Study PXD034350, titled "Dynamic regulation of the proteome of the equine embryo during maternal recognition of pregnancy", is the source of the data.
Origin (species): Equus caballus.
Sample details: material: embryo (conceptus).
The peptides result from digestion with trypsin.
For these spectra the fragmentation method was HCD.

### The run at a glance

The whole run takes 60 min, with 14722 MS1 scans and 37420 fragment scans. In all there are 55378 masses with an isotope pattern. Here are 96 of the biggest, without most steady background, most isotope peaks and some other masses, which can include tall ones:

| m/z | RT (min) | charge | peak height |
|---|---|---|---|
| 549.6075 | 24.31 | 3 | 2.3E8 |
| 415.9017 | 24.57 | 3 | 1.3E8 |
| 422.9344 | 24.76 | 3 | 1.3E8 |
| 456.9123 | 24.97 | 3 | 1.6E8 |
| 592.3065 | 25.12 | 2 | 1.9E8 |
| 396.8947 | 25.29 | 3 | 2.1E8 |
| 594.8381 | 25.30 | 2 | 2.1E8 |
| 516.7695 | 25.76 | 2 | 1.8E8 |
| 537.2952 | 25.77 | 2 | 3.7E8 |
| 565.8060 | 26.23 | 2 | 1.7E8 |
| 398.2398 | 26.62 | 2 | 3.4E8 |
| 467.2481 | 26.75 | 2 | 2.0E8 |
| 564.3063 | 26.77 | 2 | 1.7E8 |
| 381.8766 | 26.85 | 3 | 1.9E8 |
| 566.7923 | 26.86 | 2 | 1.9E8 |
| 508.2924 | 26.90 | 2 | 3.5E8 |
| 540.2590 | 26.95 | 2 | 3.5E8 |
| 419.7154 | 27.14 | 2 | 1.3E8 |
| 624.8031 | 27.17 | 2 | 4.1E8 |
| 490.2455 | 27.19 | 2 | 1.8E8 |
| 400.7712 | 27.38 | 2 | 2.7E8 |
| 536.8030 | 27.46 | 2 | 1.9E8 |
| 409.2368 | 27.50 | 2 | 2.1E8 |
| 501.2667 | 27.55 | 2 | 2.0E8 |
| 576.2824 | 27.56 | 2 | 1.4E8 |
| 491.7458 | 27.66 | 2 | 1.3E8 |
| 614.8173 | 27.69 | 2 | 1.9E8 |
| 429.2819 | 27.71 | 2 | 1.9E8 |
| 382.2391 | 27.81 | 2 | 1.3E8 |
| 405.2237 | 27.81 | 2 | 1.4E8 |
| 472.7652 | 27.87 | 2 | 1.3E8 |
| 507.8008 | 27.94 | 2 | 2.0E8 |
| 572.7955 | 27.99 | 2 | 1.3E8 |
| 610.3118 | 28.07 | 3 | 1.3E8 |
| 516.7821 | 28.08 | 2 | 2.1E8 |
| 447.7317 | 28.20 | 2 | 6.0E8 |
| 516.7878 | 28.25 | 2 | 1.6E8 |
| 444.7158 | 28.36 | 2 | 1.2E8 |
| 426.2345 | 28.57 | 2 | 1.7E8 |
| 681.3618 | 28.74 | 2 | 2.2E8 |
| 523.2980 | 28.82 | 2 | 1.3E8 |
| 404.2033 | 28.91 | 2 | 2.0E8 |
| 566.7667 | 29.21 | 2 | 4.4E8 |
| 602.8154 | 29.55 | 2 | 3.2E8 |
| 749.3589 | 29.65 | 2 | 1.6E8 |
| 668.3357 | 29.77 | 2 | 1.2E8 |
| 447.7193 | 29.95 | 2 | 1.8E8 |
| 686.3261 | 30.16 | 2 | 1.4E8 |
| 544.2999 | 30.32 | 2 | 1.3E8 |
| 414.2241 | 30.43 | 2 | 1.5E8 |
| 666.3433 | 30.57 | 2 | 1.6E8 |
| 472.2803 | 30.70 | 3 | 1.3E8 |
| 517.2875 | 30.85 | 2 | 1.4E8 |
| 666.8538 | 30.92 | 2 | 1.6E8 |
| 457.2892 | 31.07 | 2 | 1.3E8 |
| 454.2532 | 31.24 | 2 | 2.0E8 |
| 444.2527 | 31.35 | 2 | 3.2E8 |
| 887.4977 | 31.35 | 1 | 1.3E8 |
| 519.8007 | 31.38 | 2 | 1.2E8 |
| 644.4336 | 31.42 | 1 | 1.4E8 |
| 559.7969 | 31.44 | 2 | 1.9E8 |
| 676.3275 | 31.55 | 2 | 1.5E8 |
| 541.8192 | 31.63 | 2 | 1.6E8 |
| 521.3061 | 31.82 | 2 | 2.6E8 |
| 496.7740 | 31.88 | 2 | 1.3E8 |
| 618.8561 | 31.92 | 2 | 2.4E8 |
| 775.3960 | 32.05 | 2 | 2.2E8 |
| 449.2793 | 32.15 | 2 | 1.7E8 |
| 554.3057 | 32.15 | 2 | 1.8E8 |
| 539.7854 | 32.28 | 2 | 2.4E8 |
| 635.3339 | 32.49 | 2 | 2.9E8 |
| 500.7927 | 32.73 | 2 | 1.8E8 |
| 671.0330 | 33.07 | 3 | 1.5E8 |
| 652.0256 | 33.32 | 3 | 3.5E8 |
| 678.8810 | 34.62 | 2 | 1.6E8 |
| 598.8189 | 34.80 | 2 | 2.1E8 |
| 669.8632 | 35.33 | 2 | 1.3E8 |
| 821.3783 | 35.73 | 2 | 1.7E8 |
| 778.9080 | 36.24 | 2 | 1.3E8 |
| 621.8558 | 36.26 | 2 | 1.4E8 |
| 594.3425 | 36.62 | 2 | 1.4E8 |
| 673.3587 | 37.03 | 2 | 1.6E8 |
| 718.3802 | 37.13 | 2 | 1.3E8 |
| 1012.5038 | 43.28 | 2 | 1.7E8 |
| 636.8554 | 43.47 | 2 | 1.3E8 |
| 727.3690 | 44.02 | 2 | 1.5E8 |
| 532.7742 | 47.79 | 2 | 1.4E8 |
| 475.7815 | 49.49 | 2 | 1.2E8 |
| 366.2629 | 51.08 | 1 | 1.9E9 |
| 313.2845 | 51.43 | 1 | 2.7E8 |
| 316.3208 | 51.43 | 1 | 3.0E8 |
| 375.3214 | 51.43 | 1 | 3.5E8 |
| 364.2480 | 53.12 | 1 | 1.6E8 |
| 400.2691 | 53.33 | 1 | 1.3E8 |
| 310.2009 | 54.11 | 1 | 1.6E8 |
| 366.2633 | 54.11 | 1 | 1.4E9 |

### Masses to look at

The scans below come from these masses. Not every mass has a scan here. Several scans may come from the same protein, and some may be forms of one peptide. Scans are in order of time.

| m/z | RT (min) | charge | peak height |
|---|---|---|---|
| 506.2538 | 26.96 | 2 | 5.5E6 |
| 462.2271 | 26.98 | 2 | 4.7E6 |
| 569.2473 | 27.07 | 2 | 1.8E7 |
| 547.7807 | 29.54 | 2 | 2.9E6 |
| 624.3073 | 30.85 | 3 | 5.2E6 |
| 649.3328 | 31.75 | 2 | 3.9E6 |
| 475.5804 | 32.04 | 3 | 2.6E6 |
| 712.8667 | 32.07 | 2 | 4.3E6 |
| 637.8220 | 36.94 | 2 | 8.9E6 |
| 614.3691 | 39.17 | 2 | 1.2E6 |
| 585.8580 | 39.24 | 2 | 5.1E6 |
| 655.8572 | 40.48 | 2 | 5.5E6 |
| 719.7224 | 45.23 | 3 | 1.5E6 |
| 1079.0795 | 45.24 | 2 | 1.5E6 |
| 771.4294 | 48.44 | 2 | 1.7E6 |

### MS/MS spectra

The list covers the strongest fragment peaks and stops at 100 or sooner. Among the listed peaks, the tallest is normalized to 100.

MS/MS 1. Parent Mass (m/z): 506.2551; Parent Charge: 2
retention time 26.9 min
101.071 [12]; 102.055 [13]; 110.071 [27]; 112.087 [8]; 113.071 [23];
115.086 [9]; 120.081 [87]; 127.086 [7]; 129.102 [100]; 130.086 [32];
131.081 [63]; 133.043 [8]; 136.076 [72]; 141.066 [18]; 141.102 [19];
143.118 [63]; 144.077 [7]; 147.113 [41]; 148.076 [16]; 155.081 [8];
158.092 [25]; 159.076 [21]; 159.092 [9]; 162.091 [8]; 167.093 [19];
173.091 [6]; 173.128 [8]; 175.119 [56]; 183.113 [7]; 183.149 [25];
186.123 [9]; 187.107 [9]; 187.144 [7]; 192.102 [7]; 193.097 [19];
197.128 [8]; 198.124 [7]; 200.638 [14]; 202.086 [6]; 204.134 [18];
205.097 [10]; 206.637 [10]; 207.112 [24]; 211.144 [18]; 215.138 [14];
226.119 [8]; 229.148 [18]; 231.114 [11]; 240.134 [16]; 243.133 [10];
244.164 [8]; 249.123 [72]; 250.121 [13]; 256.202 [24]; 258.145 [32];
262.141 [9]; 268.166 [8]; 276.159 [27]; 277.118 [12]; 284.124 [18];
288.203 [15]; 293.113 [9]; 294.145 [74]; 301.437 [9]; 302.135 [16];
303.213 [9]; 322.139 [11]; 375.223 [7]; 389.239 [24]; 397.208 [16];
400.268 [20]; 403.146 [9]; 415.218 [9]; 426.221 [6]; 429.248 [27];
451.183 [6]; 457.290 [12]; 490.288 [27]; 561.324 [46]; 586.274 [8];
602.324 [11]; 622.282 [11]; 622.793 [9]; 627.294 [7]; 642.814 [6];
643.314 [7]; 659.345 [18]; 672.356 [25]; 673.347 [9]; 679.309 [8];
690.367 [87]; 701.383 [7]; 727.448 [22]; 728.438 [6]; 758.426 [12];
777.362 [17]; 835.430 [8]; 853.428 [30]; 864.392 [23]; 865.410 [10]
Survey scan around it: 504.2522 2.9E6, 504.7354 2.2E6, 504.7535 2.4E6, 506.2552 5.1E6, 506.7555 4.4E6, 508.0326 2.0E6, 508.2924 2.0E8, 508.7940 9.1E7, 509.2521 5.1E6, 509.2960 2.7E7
Best hit: (cam)-TYEATLEK [probable]
Source protein: Albumin (ALB, P35747)
What each peak is:
129.102 → y1-H2O
690.367 → y6
294.145 → a2
136.076 → imm(Y)
131.081 → a1
561.324 → y5
147.113 → y1
258.145 → y2-H2O
130.086 → y1-NH3
853.428 → y7
276.159 → y2
490.288 → y4
672.356 → y6-H2O
389.239 → y3
159.076 → b1
284.124 → int EAT-H2O
302.135 → int EAT
102.055 → imm(E)
322.139 → b2
415.218 → int EATL
673.347 → y6-NH3
451.183 → b3

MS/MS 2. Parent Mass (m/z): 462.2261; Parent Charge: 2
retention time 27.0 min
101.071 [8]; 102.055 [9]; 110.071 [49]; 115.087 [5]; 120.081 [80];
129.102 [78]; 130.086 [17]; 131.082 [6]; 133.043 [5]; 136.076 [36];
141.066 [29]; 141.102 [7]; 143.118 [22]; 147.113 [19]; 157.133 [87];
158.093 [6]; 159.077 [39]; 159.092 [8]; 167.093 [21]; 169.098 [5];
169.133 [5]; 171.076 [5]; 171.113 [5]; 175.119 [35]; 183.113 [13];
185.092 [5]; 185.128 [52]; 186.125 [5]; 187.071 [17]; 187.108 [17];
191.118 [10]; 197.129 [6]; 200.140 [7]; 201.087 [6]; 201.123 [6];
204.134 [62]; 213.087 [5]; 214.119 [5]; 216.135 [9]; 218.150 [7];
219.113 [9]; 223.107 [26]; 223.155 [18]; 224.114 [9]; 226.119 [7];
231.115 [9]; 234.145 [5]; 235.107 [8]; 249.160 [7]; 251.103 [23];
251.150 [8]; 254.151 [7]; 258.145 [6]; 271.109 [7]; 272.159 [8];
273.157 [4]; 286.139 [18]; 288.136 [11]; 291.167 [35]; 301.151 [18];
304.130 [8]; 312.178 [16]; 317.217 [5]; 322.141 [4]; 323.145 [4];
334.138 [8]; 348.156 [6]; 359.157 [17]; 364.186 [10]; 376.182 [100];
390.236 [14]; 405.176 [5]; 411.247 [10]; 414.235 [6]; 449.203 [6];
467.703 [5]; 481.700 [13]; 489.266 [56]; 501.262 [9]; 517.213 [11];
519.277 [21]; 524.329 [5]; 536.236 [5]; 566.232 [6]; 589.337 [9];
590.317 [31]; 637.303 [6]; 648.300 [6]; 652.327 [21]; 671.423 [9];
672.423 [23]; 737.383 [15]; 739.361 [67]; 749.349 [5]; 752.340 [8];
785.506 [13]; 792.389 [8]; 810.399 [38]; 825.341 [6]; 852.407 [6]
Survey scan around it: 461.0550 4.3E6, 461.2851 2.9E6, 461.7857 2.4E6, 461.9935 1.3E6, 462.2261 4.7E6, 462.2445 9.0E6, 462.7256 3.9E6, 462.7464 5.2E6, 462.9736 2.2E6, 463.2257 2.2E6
Best hit: ADFAEVSK(cam) [unlikely] or ADFAE(cam)VSK [unlikely]
Source protein: Albumin (ALB, P35747), if the peptide is right
What each peak is for the leading candidate:
120.081 → imm(F)
204.134 → y1
159.077 → a2
291.167 → y2
590.317 → y5
519.277 → y4
187.071 → b2
187.108 → y1-NH3
737.383 → y6
390.236 → y3
501.262 → y4-H2O
102.055 → imm(E)
334.138 → b3
852.407 → y7
348.156 → int FAE
186.125 → y1-H2O
405.176 → b4
273.157 → y2-H2O

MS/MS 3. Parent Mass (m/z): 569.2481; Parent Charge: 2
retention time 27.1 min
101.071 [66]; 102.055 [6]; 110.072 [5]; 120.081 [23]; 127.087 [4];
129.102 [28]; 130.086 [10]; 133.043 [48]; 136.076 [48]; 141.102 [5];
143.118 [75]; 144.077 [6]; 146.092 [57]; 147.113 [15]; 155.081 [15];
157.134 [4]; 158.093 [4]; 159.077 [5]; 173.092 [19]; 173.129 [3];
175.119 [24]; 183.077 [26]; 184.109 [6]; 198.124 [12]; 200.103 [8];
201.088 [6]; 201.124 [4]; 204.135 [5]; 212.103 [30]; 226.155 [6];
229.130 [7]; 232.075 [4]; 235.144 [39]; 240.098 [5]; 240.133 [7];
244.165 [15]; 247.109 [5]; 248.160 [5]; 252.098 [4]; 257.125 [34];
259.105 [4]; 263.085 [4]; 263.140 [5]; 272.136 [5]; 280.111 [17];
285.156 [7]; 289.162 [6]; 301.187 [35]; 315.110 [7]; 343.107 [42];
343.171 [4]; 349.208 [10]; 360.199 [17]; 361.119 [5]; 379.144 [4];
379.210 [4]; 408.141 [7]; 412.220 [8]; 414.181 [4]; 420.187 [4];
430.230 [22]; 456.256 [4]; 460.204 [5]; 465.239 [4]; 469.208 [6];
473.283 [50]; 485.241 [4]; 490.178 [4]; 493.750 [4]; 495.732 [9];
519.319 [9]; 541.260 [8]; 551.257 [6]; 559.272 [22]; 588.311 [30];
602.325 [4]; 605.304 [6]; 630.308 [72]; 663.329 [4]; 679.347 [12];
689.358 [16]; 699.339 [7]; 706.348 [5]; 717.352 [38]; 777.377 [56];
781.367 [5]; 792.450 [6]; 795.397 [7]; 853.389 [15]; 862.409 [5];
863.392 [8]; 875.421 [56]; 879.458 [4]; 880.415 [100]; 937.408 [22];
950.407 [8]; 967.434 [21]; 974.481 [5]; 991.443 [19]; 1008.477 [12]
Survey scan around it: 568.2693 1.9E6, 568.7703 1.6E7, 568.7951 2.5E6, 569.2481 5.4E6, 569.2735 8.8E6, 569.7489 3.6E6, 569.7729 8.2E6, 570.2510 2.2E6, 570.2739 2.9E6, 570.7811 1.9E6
Best hit: EAC(cam)FAEEGPK [confident]
Source protein: Albumin (ALB, P35747)
What each peak is:
630.308 → y6
777.377 → y7
133.043 → imm(C(cam))
343.107 → b3-H2O
301.187 → y3
129.102 → y1-H2O
183.077 → b2-H2O
120.081 → imm(F)
430.230 → y4
559.272 → y5
937.408 → y8
173.092 → a2
244.165 → y2
147.113 → y1
130.086 → y1-NH3
541.260 → y5-H2O
412.220 → y4-H2O
102.055 → a1
201.088 → b2
226.155 → y2-H2O
469.208 → y8 2+
361.119 → b3
460.204 → y8-H2O 2+
379.144 → int AC(cam)F
490.178 → b4-H2O

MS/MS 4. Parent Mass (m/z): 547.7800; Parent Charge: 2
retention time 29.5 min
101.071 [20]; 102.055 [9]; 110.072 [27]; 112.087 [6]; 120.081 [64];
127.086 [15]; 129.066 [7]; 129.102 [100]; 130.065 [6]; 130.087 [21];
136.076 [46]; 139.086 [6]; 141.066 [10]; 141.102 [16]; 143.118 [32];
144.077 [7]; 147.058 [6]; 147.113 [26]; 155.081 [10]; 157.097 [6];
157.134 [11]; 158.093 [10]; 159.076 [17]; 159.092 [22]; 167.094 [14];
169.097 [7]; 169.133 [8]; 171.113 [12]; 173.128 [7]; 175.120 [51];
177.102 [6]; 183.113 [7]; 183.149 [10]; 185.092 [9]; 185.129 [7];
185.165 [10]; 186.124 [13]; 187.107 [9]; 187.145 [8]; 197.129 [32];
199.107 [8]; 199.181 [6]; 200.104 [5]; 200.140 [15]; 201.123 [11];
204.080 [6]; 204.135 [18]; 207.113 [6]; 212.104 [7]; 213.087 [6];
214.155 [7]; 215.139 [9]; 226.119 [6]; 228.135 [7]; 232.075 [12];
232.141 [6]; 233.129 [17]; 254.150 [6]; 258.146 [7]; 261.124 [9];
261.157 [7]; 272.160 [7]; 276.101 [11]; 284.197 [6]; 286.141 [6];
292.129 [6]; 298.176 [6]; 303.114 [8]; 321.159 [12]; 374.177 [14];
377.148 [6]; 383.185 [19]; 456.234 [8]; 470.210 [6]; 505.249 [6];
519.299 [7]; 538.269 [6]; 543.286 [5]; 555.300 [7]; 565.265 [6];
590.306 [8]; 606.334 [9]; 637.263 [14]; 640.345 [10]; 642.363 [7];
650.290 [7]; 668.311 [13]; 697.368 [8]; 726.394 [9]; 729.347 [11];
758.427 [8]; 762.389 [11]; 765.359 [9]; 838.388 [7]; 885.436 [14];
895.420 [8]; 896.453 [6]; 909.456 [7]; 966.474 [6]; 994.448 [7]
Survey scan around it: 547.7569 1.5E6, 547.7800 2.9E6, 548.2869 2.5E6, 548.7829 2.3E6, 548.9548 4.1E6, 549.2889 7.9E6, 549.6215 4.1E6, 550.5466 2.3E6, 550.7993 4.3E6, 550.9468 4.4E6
Best hit: unknown

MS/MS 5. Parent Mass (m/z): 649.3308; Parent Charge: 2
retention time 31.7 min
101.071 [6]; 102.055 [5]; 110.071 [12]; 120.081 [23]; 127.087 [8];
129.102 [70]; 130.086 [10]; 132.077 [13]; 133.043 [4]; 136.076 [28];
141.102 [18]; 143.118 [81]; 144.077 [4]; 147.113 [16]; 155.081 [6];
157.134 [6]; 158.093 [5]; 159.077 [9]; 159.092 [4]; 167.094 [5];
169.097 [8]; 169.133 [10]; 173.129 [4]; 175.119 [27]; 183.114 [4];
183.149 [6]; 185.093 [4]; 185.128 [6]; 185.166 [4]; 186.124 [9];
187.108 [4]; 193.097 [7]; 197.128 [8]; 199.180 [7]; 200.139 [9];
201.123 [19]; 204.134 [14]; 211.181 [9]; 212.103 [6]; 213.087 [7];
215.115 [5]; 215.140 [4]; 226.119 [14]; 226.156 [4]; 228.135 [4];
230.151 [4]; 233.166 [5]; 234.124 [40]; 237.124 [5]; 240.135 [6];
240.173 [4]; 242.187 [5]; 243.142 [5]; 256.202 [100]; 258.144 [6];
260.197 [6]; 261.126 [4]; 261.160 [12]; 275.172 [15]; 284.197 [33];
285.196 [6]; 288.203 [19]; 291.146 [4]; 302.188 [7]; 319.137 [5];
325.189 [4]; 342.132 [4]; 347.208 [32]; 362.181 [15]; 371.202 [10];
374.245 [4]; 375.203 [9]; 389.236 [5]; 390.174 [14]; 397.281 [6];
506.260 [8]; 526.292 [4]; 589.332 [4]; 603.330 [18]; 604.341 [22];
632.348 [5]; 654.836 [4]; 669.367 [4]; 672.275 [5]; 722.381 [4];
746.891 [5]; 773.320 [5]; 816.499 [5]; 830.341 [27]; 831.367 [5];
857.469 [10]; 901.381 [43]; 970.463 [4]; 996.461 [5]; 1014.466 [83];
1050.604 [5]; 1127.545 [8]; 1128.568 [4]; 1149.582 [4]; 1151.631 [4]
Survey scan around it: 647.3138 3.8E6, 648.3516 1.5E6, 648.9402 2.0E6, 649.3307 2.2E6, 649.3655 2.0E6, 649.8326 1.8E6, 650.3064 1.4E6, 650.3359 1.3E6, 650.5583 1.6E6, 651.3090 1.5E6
Best hit: (cam)-LIIAGTSC(cam)YSR [likely]
Source protein: Serine hydroxymethyltransferase (SHMT1, A0A9L0TGS9), if the peptide is right
What each peak is:
256.202 → a2
1014.466 → y9
143.118 → a1
901.381 → y8
284.197 → b2
136.076 → imm(Y)
175.119 → y1
830.341 → y7
1127.545 → y10
397.281 → b3
158.093 → y1-NH3
996.461 → y9-H2O
773.320 → y6
672.275 → y5
133.043 → imm(C(cam))

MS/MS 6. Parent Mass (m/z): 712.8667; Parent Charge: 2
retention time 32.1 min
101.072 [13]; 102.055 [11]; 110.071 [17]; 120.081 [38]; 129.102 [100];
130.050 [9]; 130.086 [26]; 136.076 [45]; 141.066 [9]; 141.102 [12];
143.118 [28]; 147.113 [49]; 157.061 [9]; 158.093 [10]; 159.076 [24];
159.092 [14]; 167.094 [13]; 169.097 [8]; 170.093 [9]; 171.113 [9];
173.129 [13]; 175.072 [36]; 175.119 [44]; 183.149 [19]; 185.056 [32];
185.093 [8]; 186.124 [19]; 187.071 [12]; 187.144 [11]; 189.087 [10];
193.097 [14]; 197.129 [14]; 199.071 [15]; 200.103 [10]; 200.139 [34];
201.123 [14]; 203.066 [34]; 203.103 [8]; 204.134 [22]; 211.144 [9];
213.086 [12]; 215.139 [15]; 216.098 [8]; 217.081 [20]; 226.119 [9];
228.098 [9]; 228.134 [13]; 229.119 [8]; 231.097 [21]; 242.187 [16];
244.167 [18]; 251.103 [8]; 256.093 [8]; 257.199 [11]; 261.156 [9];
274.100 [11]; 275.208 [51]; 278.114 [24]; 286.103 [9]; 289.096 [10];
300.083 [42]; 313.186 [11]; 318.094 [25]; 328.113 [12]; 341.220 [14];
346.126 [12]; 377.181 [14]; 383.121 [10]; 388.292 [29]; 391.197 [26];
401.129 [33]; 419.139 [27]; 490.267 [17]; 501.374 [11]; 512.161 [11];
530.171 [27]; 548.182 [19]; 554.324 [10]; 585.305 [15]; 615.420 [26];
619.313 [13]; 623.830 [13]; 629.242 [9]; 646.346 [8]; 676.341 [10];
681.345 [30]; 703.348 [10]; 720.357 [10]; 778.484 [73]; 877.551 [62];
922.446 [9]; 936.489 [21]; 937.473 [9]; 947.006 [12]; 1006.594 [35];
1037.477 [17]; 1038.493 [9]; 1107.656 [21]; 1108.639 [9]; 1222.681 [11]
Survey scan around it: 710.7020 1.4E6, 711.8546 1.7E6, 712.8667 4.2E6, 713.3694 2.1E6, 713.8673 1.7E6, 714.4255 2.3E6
Best hit: DSDTEVYNIIKK [confident]
Source protein: Serine hydroxymethyltransferase (SHMT1, A0A9L0TGS9)
What each peak is:
129.102 → y1-H2O
778.484 → y6
877.551 → y7
275.208 → y2
147.113 → y1
136.076 → imm(Y)
300.083 → b3-H2O
175.072 → a2
1006.594 → y8
203.066 → b2
401.129 → b4-H2O
185.056 → b2-H2O
388.292 → y3
530.171 → b5-H2O
419.139 → b4
615.420 → y5
130.086 → y1-NH3
391.197 → int YNI
318.094 → b3
548.182 → b5
490.267 → int VYNI
341.220 → int NII
377.181 → int VYN
328.113 → int DTE-H2O
346.126 → int DTE
501.374 → y4
257.199 → y2-H2O
102.055 → imm(E)
554.324 → y9 2+
629.242 → b6-H2O
646.346 → y11-H2O 2+

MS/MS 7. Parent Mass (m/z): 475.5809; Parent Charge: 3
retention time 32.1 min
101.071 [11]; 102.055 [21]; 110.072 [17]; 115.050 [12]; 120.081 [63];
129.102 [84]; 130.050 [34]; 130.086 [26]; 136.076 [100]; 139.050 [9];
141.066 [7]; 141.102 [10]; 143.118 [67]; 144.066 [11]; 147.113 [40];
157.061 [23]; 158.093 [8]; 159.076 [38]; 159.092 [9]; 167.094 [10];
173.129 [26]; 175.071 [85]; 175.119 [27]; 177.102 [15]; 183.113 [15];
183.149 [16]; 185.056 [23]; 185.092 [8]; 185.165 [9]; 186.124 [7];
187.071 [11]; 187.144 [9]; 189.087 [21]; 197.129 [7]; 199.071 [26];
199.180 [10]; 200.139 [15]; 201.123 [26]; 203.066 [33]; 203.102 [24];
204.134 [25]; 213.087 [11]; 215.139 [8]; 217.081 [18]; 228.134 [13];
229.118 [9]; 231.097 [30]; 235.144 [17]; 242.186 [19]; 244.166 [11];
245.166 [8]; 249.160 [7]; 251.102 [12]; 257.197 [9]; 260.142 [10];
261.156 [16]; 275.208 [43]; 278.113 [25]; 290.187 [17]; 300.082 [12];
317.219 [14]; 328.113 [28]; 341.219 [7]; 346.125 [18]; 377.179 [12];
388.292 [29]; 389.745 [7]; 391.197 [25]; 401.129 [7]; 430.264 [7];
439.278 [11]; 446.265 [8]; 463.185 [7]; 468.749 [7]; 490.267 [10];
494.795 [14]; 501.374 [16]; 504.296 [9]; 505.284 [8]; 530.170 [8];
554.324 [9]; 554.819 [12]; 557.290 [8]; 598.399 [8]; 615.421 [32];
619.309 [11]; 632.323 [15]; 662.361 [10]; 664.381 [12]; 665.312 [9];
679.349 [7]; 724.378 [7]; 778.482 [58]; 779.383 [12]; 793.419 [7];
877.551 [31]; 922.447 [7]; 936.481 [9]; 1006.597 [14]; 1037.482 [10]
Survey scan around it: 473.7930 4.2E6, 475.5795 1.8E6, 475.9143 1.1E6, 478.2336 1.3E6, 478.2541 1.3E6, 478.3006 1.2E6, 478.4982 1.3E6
Same neutral mass as scan 6, in a different charge state and at about the same time. Recurring here: that scan's y2, y3, y4, y5, y6, y7, y8 and y9 2+.
Best hit: DSDTEVYNIIKK [confident]
Source protein: Serine hydroxymethyltransferase (SHMT1, A0A9L0TGS9)
What each peak is:
136.076 → imm(Y)
175.071 → a2
129.102 → y1-H2O
778.482 → y6
275.208 → y2
147.113 → y1
203.066 → b2
615.421 → y5
877.551 → y7
388.292 → y3
328.113 → int DTE-H2O
130.086 → y1-NH3
391.197 → int YNI
185.056 → b2-H2O
102.055 → imm(E)
346.125 → int DTE
501.374 → y4
1006.597 → y8
494.795 → y8-H2O 2+
377.179 → int VYN
300.082 → b3-H2O
439.278 → y7 2+
490.267 → int VYNI
257.197 → y2-H2O
554.324 → y9 2+
530.170 → b5-H2O
341.219 → int NII
401.129 → b4-H2O
389.745 → y6 2+

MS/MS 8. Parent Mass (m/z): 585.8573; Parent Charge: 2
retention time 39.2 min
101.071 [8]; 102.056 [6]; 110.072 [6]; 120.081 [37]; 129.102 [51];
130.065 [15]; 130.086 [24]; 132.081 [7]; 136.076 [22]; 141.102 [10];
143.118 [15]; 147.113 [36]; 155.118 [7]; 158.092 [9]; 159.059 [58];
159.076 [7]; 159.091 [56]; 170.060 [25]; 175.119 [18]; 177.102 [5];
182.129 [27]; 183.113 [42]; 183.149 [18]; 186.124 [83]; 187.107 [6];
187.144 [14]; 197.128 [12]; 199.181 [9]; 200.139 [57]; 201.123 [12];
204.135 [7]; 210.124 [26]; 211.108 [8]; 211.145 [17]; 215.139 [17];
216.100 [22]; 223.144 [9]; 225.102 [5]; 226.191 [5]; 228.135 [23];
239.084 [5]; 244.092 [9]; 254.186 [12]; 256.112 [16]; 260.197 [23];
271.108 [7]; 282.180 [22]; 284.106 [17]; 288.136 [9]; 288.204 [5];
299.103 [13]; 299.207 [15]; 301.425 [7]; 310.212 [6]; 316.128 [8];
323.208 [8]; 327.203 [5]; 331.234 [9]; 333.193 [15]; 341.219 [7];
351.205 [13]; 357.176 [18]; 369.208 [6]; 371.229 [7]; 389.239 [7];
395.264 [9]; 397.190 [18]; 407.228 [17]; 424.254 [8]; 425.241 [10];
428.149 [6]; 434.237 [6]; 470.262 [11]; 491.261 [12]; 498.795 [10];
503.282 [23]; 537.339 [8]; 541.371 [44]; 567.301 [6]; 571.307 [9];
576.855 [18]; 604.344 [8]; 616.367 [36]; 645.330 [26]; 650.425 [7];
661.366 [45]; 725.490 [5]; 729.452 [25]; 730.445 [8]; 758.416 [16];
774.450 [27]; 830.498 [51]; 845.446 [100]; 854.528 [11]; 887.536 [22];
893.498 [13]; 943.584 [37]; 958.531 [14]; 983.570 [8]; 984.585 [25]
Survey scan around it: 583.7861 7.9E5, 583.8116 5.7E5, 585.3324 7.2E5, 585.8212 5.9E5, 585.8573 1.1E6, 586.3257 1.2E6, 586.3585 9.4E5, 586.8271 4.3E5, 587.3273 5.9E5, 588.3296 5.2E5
Best hit: QVITLLNELK [confident]
Source protein: Acetyl-CoA acyltransferase 1 (ACAA1, A0A9L0RN67)
What each peak is:
200.139 → a2
129.102 → y1-H2O
830.498 → y7
943.584 → y8
616.367 → y5
147.113 → y1
210.124 → b2-H2O
729.452 → y6
130.086 → y1-NH3
503.282 → y4
228.135 → b2
260.197 → y2
357.176 → int LNE
576.855 → parent-H2O 2+
470.262 → int LLNE
425.241 → b4-NH3
101.071 → a1
537.339 → b5-H2O
424.254 → b4-H2O
211.108 → b2-NH3
323.208 → b3-H2O
650.425 → b6-H2O
371.229 → y3-H2O
389.239 → y3
341.219 → b3
102.056 → imm(E)

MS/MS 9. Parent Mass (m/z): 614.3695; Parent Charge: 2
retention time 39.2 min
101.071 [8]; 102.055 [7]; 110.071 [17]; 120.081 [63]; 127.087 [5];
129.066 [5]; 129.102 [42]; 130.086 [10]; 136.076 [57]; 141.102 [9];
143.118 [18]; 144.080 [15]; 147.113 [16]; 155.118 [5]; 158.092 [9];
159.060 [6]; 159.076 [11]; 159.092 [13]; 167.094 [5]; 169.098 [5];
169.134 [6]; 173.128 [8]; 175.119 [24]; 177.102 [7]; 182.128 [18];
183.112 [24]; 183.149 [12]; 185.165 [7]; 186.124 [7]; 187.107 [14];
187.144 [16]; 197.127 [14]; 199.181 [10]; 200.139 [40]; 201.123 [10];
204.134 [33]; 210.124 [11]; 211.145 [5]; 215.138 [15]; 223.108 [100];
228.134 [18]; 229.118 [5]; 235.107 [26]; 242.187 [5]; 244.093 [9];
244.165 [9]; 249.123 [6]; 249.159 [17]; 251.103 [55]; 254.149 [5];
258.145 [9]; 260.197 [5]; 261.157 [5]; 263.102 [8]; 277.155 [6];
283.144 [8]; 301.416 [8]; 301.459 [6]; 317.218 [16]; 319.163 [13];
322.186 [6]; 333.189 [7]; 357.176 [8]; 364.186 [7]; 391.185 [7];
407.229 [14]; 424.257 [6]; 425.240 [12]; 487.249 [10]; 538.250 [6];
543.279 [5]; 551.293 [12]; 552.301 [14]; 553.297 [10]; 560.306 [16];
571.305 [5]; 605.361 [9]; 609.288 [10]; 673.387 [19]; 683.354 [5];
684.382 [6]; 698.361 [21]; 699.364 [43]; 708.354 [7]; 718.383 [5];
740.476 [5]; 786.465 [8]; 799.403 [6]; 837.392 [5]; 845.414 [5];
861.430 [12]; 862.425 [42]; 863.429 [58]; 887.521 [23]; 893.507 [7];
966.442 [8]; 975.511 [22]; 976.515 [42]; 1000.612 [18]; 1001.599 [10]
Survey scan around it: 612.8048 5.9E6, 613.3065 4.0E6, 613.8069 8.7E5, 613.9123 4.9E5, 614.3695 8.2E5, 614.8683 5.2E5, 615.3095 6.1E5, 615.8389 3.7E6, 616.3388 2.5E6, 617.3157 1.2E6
Compared with scan 8, this peptide measures about 57.02 Da heavier. Recurring here: that scan's b2, y1 and y2. Moved by the same mass: scan 8's y4 to 560.306, y5 to 673.387, y6 to 786.465, y7 to 887.521, y8 to 1000.612.
Best hit: QVITLLNE(cam)LK [possible] or QVITLLNELK(cam) [unlikely]
Source protein: Acetyl-CoA acyltransferase 1 (ACAA1, A0A9L0RN67), if the peptide is right
What each peak is for the leading candidate:
129.102 → y1-H2O
200.139 → a2
887.521 → y7
673.387 → y5
1000.612 → y8
228.134 → b2
560.306 → y4
147.113 → y1
425.240 → b4-NH3
210.124 → b2-H2O
130.086 → y1-NH3
605.361 → parent-H2O 2+
786.465 → y6
101.071 → a1
424.257 → b4-H2O
260.197 → y2
242.187 → y2-H2O
543.279 → y4-NH3

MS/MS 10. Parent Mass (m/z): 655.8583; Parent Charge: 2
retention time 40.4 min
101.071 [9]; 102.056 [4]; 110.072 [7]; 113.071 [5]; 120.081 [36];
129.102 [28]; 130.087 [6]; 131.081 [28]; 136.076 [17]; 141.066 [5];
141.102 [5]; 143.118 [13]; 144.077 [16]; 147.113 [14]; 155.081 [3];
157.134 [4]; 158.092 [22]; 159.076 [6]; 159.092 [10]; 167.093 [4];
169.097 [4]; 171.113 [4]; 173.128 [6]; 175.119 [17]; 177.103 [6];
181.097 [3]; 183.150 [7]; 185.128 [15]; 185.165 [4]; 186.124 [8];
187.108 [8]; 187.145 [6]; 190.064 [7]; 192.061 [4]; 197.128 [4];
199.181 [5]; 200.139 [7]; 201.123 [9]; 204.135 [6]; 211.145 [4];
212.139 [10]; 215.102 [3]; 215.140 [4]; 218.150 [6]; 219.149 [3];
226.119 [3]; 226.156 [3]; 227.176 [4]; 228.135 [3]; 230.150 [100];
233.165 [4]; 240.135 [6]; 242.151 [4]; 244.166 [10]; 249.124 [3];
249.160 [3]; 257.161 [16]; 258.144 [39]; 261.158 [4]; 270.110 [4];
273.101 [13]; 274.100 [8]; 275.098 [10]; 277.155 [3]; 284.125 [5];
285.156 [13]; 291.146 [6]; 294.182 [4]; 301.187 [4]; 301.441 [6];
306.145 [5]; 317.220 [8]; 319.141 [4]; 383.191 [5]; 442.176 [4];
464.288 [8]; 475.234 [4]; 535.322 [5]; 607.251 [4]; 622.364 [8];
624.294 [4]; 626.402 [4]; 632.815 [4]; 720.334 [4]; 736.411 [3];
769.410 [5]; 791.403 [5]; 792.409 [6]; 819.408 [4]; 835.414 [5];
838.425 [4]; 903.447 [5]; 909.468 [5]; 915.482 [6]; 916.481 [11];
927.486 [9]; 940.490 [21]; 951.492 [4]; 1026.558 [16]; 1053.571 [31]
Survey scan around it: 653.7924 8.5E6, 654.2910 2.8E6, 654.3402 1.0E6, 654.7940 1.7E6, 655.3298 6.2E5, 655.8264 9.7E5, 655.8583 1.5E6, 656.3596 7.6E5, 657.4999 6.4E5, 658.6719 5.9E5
Best hit: (cam)-TVLGNFSAFVAK [probable]
Source protein: Albumin (ALB, P35747)
What each peak is:
230.150 → a2
258.144 → b2
120.081 → imm(F)
1053.571 → y10
131.081 → a1
129.102 → y1-H2O
940.490 → y9
147.113 → y1
285.156 → int LGN
201.123 → y2-NH3
622.364 → y6
464.288 → y4
317.220 → y3
200.139 → y2-H2O
218.150 → y2
240.135 → b2-H2O
130.087 → y1-NH3
159.076 → b1
535.322 → y5
769.410 → y7
306.145 → int FSA
319.141 → int GNF

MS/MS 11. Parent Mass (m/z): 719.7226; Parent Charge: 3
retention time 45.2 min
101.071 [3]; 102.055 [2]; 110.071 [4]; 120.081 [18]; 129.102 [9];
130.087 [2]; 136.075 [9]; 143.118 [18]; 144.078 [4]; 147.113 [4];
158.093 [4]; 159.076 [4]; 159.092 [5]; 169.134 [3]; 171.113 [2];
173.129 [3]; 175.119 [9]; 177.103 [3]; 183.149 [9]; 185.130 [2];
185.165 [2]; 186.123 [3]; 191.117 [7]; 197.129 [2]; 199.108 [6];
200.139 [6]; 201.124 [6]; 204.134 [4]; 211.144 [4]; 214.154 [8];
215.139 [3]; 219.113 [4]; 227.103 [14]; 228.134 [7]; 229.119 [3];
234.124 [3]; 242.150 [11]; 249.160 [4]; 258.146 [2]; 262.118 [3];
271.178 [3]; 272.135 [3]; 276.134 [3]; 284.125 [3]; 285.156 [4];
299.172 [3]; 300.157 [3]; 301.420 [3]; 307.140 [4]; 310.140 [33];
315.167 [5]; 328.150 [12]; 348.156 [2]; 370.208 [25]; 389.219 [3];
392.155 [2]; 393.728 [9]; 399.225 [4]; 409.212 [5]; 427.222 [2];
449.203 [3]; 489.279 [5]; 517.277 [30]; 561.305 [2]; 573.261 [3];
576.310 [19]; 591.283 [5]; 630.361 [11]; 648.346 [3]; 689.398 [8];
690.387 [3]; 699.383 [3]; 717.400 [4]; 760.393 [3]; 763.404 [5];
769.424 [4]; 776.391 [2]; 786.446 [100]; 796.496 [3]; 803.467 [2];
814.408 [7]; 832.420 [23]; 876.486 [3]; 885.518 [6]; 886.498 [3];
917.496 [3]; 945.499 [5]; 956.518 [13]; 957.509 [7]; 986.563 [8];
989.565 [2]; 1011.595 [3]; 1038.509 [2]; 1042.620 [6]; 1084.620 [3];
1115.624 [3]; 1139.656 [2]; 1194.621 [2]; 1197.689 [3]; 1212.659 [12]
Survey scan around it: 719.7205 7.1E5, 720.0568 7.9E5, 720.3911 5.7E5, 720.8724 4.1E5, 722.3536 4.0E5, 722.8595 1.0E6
Best hit: (cam)-IAQFLSDIPETVPLSTVNR [probable]
Source protein: Acetyl-CoA acyltransferase 1 (ACAA1, A0A9L0RN67)
What each peak is:
786.446 → y7
310.140 → int PET-H2O
517.277 → b4
370.208 → b3
832.420 → b7
576.310 → y5
143.118 → a1
120.081 → imm(F)
227.103 → int PE
328.150 → int PET
1212.659 → y11
242.150 → b2
630.361 → b5
175.119 → y1
183.149 → int IP-CO
393.728 → y7 2+
689.398 → y6
214.154 → a2
986.563 → y9
814.408 → b7-H2O
885.518 → y8
199.108 → int PE-CO
201.124 → int LS
489.279 → y4
315.167 → int TVN
945.499 → b8
158.093 → y1-NH3
717.400 → b6
211.144 → int IP
769.424 → y7-NH3
399.225 → int PLST
699.383 → b6-H2O
389.219 → int QFL
173.129 → int LS-CO
272.135 → y2-NH3
276.134 → int QF
229.119 → int DI
101.071 → imm(Q)
169.134 → int VP-CO
197.129 → int VP
102.055 → imm(E)
427.222 → int PETV
171.113 → b1

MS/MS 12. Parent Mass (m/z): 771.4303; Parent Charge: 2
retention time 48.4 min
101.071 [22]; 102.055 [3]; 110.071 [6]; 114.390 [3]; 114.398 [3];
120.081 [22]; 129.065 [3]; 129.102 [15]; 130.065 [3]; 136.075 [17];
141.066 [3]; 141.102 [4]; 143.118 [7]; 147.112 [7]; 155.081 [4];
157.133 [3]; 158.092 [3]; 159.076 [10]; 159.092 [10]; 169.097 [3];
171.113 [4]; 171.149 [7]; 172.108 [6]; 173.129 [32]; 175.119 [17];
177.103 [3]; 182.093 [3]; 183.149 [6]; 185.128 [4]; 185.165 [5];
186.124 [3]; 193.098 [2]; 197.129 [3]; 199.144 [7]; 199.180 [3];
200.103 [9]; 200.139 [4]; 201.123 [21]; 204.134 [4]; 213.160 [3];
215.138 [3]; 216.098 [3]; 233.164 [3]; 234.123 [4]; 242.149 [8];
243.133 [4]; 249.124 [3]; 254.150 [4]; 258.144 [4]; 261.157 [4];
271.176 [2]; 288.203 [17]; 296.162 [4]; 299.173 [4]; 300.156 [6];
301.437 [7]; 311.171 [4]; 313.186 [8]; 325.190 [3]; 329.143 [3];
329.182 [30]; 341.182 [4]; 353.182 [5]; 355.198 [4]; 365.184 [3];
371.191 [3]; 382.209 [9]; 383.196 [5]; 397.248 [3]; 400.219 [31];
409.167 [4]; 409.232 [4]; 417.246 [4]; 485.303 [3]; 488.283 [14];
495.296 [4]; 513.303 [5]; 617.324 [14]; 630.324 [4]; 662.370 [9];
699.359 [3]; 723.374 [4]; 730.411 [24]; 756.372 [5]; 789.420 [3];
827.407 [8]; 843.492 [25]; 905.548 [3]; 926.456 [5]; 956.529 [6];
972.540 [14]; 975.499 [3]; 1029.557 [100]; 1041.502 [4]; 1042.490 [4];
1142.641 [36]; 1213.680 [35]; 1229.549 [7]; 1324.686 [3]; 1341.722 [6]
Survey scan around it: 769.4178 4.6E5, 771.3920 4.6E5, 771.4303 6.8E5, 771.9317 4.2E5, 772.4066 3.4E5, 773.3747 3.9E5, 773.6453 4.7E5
Best hit: SLQALGEIIEAELR [confident]
Source protein: Phenylalanine--tRNA ligase alpha subunit (FARSA, A0A9L0TTT1)
What each peak is:
1029.557 → y9
1142.641 → y10
1213.680 → y11
173.129 → a2
400.219 → b4
329.182 → b3
843.492 → y7
730.411 → y6
101.071 → imm(Q)
201.123 → b2
175.119 → y1
288.203 → y2
972.540 → y8
617.324 → y5
488.283 → y4
200.103 → int QA
382.209 → b4-H2O
662.370 → y12-H2O 2+
242.149 → int LQ
313.186 → int LQA
143.118 → int LG-CO
300.156 → int LGE
172.108 → int QA-CO
383.196 → b4-NH3
513.303 → b5
171.113 → int LG
185.128 → int AL
243.133 → int EI
417.246 → y3
311.171 → b3-H2O
495.296 → b5-H2O
371.191 → int ALGE
158.092 → y1-NH3
215.138 → int EI-CO
157.133 → int AL-CO
102.055 → imm(E)
271.176 → y2-NH3

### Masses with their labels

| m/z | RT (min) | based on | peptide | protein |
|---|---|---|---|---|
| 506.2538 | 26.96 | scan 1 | (cam)-TYEATLEK | ALB |
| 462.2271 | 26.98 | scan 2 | ADFAEVSK(cam) (only a guess) | ALB, if the peptide is right |
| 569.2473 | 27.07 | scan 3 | EAC(cam)FAEEGPK | ALB |
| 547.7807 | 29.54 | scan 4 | unassigned | - |
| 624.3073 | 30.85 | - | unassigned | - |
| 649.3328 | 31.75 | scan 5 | (cam)-LIIAGTSC(cam)YSR (uncertain) | SHMT1, if the peptide is right |
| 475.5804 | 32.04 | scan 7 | DSDTEVYNIIKK | SHMT1 |
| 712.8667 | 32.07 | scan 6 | DSDTEVYNIIKK | SHMT1 |
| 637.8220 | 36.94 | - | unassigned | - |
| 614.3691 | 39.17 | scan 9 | QVITLLNE(cam)LK (uncertain) | ACAA1, if the peptide is right |
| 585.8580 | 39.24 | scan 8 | QVITLLNELK | ACAA1 |
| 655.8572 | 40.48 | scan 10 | (cam)-TVLGNFSAFVAK | ALB |
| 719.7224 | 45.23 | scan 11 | (cam)-IAQFLSDIPETVPLSTVNR | ACAA1 |
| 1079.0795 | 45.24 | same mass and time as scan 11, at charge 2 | (cam)-IAQFLSDIPETVPLSTVNR | ACAA1 |
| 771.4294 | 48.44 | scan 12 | SLQALGEIIEAELR | FARSA |

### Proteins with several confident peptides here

- Scans 1, 3 and 10: 3 peptides of Albumin (ALB, P35747). These scans cover residues 375-382, 569-580 and 588-597 of its 607 residues. Scan 2 may belong here too.
- Scans 8 and 11: 2 peptides of Acetyl-CoA acyltransferase 1 (ACAA1, A0A9L0RN67). These scans cover residues 105-123 and 388-397 of its 498 residues. Scan 9 may belong here too.